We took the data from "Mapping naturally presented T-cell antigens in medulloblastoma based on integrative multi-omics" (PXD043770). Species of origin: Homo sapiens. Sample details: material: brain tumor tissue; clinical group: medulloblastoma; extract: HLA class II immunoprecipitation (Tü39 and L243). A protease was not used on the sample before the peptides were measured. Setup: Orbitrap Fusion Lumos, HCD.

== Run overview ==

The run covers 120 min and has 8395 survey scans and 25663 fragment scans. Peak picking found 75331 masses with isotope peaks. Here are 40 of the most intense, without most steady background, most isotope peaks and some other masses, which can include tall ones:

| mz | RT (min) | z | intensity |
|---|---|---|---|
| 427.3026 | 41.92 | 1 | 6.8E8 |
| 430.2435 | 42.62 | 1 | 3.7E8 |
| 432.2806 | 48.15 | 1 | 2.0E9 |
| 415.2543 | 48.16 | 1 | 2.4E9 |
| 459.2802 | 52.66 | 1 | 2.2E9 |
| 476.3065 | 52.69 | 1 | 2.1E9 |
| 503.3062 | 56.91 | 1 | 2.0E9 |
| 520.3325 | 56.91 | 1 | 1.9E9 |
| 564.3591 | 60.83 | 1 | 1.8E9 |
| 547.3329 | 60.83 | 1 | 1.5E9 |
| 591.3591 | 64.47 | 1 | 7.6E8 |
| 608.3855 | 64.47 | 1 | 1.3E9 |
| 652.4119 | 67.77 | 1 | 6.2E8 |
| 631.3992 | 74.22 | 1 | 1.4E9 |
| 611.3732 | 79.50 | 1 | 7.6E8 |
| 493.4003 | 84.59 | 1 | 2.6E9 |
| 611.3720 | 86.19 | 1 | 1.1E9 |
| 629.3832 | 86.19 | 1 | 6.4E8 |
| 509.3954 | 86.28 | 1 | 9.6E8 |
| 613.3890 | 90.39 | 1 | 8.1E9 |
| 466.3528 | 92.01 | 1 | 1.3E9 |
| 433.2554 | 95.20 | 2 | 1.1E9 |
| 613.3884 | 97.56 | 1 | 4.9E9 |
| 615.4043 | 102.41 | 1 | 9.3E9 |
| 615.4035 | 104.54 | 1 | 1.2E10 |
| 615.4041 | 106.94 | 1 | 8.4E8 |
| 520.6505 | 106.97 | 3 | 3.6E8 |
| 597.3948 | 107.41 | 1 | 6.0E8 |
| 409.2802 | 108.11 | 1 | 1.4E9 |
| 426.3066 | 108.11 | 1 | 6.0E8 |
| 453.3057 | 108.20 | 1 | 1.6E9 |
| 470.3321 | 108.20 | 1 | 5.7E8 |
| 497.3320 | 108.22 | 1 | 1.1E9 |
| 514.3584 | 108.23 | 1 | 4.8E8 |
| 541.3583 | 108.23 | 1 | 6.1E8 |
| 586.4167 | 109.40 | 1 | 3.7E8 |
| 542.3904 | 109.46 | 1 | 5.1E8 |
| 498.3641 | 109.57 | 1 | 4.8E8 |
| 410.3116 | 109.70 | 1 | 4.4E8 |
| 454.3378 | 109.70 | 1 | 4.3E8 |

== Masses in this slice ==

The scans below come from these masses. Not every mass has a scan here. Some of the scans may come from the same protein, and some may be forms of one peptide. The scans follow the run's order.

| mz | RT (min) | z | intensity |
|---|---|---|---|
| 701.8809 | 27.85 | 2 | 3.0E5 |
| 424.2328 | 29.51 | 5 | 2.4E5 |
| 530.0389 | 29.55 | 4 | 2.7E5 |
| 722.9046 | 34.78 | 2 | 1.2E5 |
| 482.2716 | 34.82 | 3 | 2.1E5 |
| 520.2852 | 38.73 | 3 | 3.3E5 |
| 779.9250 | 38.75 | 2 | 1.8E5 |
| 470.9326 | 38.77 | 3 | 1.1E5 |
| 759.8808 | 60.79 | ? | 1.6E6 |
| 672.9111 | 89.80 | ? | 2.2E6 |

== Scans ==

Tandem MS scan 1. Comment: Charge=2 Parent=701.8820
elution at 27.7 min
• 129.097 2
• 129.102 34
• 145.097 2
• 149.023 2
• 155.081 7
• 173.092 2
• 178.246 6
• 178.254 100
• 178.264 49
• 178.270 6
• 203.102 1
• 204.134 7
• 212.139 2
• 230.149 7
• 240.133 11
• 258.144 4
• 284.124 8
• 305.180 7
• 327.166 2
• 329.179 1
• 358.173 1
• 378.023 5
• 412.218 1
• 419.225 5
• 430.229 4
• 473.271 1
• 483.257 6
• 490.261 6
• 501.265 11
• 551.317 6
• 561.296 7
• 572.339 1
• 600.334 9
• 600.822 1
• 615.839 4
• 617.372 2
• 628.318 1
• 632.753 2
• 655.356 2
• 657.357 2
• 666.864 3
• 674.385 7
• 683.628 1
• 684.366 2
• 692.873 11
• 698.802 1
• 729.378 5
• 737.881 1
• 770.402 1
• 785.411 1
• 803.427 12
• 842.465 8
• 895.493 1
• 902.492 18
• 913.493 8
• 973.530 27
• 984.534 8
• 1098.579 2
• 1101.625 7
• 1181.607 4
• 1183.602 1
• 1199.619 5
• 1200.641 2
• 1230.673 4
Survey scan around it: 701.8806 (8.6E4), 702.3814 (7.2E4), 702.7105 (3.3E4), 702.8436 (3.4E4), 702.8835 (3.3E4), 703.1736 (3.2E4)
ID: ATEKAVELAANTKG
Reliability: near certain, 99%
Source protein: Transketolase (TKT, P29401)
Peak annotations: {"145.097": "a2", "155.081": "b2-H2O", "173.092": "b2", "204.134": "y2", "212.139": "internal TK-H2O", "230.149": "internal TK", "240.133": "internal EK-H2O", "258.144": "internal EK", "284.124": "b3-H2O", "305.180": "y3", "329.179": "y7-NH3++", "358.173": "internal AANT", "412.218": "b4-H2O", "419.225": "y4", "430.229": "b4", "473.271": "a5", "483.257": "b5-H2O", "490.261": "y5", "501.265": "b5", "551.317": "y11++", "561.296": "y6", "572.339": "a6", "600.334": "b6", "615.839": "y12++", "655.356": "b13-H2O++", "657.357": "y7-NH3", "674.385": "y7", "692.873": "p-H2O++", "729.378": "b7", "785.411": "y8-H2O", "803.427": "y8", "842.465": "b8", "895.493": "b9-H2O", "902.492": "y9", "913.493": "b9", "973.530": "y10", "984.534": "b10", "1098.579": "b11", "1101.625": "y11", "1181.607": "b12-H2O", "1199.619": "b12", "1230.673": "y12"}

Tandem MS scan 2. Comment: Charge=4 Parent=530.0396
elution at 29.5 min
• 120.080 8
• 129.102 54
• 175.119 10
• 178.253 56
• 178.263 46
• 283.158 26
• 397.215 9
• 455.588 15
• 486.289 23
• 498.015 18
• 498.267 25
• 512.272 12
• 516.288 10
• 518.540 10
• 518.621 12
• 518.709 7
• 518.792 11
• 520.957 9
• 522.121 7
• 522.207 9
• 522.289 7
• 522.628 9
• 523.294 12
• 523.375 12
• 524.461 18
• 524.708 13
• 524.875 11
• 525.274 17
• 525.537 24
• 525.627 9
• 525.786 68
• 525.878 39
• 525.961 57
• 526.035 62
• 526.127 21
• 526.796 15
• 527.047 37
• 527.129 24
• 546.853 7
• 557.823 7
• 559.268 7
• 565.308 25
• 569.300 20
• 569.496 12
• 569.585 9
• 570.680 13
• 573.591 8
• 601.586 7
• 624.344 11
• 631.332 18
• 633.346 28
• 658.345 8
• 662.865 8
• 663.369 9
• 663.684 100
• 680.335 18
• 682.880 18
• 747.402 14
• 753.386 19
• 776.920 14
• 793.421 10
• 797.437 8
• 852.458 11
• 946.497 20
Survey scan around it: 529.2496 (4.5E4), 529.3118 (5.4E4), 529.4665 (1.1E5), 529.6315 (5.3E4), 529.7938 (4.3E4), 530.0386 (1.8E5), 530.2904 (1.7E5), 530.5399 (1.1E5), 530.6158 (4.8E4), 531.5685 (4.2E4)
ID: KPGGGQVEVKSEKLDFKDR
Reliability: near certain, 99%
Source protein: Microtubule-associated protein tau (MAPT, P10636)
Peak annotations: {"120.080": "immonium F", "175.119": "y1", "283.158": "y4++", "397.215": "b5", "455.588": "y11+++", "498.015": "y18++++", "498.267": "y18++++ isotope", "525.274": "b6", "525.537": "p-H2O++++", "525.786": "y8++", "565.308": "y4", "569.300": "y9++", "624.344": "b7", "631.332": "y17+++", "633.346": "y10++", "662.865": "b13++", "663.369": "b13++ isotope", "663.684": "y18+++", "680.335": "y5", "682.880": "y11++", "747.402": "y12++", "753.386": "b8", "776.920": "b15++", "793.421": "y6", "852.458": "b9", "946.497": "y17++"}

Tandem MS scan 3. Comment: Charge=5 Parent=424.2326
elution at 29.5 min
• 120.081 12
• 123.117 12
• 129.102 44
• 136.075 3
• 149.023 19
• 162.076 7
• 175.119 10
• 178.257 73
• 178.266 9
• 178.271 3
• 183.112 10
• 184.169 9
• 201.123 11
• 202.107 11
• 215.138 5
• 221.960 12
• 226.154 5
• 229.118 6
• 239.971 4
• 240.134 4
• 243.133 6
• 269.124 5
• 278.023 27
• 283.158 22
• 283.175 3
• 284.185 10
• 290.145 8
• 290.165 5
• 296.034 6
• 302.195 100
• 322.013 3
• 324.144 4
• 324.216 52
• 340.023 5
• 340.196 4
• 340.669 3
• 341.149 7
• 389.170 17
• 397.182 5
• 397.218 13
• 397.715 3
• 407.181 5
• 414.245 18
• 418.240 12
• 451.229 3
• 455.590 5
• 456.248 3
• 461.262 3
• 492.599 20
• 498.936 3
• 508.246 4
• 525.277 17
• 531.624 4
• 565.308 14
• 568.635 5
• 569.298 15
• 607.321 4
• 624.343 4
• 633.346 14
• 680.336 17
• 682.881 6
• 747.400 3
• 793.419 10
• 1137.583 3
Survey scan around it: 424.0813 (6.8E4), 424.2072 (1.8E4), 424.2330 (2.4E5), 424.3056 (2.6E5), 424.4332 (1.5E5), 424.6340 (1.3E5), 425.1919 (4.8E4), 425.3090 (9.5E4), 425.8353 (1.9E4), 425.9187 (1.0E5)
Same neutral mass as scan 2, in a different charge state and at about the same time. The peaks in common include that scan's y4++, y5, y6, y9++, y10++, y11++, y11+++ and y12++.
ID: KPGGGQVEVKSEKLDFKDR
Reliability: near certain, 99%
Source protein: Microtubule-associated protein tau (MAPT, P10636)
Peak annotations: {"120.081": "immonium F", "175.119": "y1", "226.154": "b2", "269.124": "internal PGGG", "283.158": "y4++", "283.175": "b3", "290.145": "y2", "340.196": "b4", "340.669": "y5++", "397.182": "internal PGGGQ", "397.218": "b5", "418.240": "y3", "455.590": "y11+++", "461.262": "y7++", "508.246": "b6-NH3", "525.277": "b6", "531.624": "y13+++", "565.308": "y4", "569.298": "y9++", "607.321": "b7-NH3", "624.343": "b7", "633.346": "y10++", "680.336": "y5", "682.881": "y11++", "747.400": "y12++", "793.419": "y6", "1137.583": "y9"}

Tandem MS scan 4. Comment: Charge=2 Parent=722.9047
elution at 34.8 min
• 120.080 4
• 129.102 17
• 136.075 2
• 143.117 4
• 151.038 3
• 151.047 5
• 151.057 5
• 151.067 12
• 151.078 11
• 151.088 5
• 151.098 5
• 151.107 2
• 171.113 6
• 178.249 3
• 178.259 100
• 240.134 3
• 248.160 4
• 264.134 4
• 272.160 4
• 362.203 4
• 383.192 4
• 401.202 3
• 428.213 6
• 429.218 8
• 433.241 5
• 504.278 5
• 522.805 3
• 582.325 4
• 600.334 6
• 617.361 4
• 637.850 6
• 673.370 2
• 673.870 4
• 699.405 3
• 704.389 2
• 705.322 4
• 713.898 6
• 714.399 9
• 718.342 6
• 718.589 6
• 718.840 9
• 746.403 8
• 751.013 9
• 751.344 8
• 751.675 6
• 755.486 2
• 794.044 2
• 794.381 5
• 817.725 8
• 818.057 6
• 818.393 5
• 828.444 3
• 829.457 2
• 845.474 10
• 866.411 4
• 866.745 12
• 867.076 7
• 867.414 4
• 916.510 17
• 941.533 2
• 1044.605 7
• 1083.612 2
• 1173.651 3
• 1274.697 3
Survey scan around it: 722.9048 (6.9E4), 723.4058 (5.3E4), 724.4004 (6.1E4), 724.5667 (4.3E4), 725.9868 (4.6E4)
ID: VATEKAVELAANTK
Reliability: near certain, 99%
Source protein: Transketolase (TKT, P29401)
Peak annotations: {"129.102": "y1-H2O", "143.117": "a2", "171.113": "b2", "248.160": "y2", "272.160": "b3", "362.203": "y3", "383.192": "b4-H2O", "401.202": "b4", "433.241": "y4", "504.278": "y5", "522.805": "y10++", "582.325": "b6-H2O", "600.334": "b6", "617.361": "y6", "637.850": "y12++", "673.370": "y13++", "699.405": "b7", "713.898": "p-H2O++", "714.399": "p-NH3++", "746.403": "y7", "828.444": "b8", "845.474": "y8", "916.510": "y9", "941.533": "b9", "1044.605": "y10", "1083.612": "b11", "1173.651": "y11", "1274.697": "y12"}

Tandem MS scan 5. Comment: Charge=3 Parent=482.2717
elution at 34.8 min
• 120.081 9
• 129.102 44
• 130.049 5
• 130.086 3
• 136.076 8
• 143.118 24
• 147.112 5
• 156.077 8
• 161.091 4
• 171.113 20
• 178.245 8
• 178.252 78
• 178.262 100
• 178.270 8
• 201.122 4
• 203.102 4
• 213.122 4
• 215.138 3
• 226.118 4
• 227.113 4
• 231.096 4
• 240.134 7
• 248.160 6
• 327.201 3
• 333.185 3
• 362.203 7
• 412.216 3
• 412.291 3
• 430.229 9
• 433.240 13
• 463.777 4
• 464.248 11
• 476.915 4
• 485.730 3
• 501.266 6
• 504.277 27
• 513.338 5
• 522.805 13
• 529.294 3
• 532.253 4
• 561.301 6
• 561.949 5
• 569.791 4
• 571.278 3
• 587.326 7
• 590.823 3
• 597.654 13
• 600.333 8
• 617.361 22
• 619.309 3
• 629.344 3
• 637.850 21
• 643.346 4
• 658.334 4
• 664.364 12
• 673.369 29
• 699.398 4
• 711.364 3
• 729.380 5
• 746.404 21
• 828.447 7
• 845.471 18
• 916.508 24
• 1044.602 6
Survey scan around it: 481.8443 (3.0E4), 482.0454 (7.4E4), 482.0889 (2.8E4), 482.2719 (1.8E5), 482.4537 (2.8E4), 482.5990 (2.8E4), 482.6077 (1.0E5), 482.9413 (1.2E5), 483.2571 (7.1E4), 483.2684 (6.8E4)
Same neutral mass as scan 4, at another charge and at about the same time. The peaks in common include that scan's y6, y7, y8, y9, y10, y10++, y12++ and y13++.
ID: VATEKAVELAANTK
Reliability: near certain, 99%
Source protein: Transketolase (TKT, P29401)
Peak annotations: {"129.102": "y1-H2O", "130.086": "y1-NH3", "143.118": "a2", "147.112": "y1", "171.113": "b2", "203.102": "internal TE-CO", "231.096": "internal TE", "248.160": "y2", "362.203": "y3", "430.229": "internal ATEK", "433.240": "y4", "504.277": "y5", "522.805": "y10++", "529.294": "b5", "587.326": "y11++", "600.333": "b6", "617.361": "y6", "637.850": "y12++", "664.364": "y13-H2O++", "673.369": "y13++", "699.398": "b7", "729.380": "y7-NH3", "746.404": "y7", "828.447": "b8", "845.471": "y8", "916.508": "y9", "1044.602": "y10"}

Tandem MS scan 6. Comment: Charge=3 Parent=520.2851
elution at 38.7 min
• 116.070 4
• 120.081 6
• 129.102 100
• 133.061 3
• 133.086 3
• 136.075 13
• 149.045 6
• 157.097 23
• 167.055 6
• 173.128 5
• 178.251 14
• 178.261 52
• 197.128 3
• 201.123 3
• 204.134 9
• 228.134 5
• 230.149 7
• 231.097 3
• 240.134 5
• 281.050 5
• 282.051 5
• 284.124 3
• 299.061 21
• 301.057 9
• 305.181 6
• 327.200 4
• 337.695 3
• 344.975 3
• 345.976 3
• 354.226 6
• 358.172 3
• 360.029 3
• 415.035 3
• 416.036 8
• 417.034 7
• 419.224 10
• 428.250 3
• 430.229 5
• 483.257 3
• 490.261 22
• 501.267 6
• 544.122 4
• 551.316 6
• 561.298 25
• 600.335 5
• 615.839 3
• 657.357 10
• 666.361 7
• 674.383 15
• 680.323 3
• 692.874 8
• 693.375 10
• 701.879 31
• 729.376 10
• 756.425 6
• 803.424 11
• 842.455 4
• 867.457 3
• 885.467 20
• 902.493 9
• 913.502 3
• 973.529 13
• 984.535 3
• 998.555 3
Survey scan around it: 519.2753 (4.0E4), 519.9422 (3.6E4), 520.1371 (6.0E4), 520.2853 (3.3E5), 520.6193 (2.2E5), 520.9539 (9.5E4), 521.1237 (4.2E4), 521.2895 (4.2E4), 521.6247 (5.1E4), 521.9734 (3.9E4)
Against scan 1, this peptide measures about 156.08 Da heavier. Shared peaks include scan 1's y5, y6, y7, y8, y9, y10, y11++ and y12++. Moved by the same mass: scan 1's b5 to 657.357 (b7 here), b6 to 756.425 (b8 here), b7 to 885.467 (b9 here), b8 to 998.555 (b10 here).
ID: GVATEKAVELAANTKG
Reliability: near certain, 99%
Source protein: Transketolase (TKT, P29401)
Peak annotations: {"129.102": "a2", "157.097": "b2", "204.134": "y2", "228.134": "b3", "230.149": "internal TK", "231.097": "internal TE", "305.181": "y3", "337.695": "y7++", "358.172": "internal AANT", "419.224": "y4", "428.250": "internal EKAV", "430.229": "internal ATEK", "490.261": "y5", "551.316": "y11++", "561.298": "y6", "615.839": "y12++", "657.357": "b7", "666.361": "y13++", "674.383": "y7", "692.874": "y14-H2O++", "693.375": "y14-H2O++ isotope", "701.879": "y14++", "756.425": "b8", "803.424": "y8", "867.457": "b9-H2O", "885.467": "b9", "902.493": "y9", "973.529": "y10", "998.555": "b10"}

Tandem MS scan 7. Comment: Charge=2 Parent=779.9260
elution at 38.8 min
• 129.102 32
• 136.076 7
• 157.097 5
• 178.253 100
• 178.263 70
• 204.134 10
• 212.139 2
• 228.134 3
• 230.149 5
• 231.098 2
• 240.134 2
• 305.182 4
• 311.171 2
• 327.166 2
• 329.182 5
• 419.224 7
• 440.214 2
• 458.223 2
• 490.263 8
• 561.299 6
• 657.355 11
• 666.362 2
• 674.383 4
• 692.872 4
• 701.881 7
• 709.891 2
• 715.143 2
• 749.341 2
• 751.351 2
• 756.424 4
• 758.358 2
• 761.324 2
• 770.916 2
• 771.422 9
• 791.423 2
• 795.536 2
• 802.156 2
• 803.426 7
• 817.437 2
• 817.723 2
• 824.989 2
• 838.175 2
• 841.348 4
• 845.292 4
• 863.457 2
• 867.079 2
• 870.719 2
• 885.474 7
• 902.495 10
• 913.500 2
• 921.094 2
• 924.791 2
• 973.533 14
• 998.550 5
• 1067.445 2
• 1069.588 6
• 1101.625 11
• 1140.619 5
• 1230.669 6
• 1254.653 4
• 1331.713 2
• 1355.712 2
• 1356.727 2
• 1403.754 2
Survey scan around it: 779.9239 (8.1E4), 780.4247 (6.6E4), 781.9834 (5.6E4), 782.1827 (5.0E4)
The same neutral mass as scan 6, at another charge and at about the same time. The peaks in common include that scan's y5, y6, y7, y8, y9, y10, y13++ and y14++.
ID: GVATEKAVELAANTKG
Reliability: near certain, 99%
Source protein: Transketolase (TKT, P29401)
Peak annotations: {"129.102": "a2", "157.097": "b2", "204.134": "y2", "212.139": "internal TK-H2O", "228.134": "b3", "230.149": "internal TK", "231.098": "internal TE", "305.182": "y3", "311.171": "b4-H2O", "329.182": "b4", "419.224": "y4", "440.214": "b5-H2O", "458.223": "b5", "490.263": "y5", "561.299": "y6", "657.355": "b7", "666.362": "y13++", "674.383": "y7", "692.872": "y14-H2O++", "701.881": "y14++", "756.424": "b8", "770.916": "p-H2O++", "803.426": "y8", "885.474": "b9", "902.495": "y9", "973.533": "y10", "998.550": "b10", "1069.588": "b11", "1101.625": "y11", "1140.619": "b12", "1230.669": "y12", "1331.713": "y13", "1355.712": "b14", "1356.727": "b14 isotope"}

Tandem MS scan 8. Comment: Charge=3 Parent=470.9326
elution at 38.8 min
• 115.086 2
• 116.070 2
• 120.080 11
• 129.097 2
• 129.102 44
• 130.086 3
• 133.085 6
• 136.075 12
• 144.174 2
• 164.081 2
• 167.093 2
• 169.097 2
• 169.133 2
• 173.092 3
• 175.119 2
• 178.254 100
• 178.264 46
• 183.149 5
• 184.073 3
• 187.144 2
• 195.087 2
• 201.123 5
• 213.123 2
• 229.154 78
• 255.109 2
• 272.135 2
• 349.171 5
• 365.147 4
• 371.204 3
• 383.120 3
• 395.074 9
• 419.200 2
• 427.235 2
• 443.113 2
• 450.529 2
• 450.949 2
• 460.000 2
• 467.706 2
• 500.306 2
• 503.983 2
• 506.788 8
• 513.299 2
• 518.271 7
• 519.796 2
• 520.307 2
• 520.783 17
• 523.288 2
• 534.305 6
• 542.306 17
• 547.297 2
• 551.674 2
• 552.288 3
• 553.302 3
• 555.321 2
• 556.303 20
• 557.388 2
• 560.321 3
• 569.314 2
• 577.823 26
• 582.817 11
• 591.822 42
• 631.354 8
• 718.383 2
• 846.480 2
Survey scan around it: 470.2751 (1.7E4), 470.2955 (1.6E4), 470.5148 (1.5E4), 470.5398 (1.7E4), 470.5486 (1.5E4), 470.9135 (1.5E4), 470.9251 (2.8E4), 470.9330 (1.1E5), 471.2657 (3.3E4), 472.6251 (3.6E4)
ID: DRFVLSKGHAAPI
Reliability: near certain, 99%
Source protein: Transketolase (TKT, P29401)
Peak annotations: {"120.080": "immonium F", "229.154": "y2", "255.109": "b2-NH3", "272.135": "b2", "419.200": "b3", "518.271": "b4", "520.783": "b9++", "547.297": "b10-H2O++", "556.303": "b10++", "582.817": "b11-H2O++", "591.822": "b11++", "631.354": "b5", "718.383": "b6", "846.480": "b7"}

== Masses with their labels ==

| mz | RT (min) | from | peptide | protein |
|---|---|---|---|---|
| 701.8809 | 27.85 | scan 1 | ATEKAVELAANTKG | TKT |
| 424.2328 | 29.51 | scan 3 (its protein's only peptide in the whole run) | KPGGGQVEVKSEKLDFKDR | MAPT (rests on one peptide) |
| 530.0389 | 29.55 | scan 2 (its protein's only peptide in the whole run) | KPGGGQVEVKSEKLDFKDR | MAPT (rests on one peptide) |
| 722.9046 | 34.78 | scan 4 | VATEKAVELAANTK | TKT |
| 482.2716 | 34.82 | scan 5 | VATEKAVELAANTK | TKT |
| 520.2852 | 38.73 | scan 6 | GVATEKAVELAANTKG | TKT |
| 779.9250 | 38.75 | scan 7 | GVATEKAVELAANTKG | TKT |
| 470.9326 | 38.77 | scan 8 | DRFVLSKGHAAPI | TKT |
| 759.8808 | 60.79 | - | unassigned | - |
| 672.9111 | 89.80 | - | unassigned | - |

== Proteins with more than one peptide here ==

- Scans 1, 4, 5, 6, 7 and 8: 4 peptides of Transketolase (TKT, P29401). These scans cover residues 69-81 and 451-466 of its 623 residues.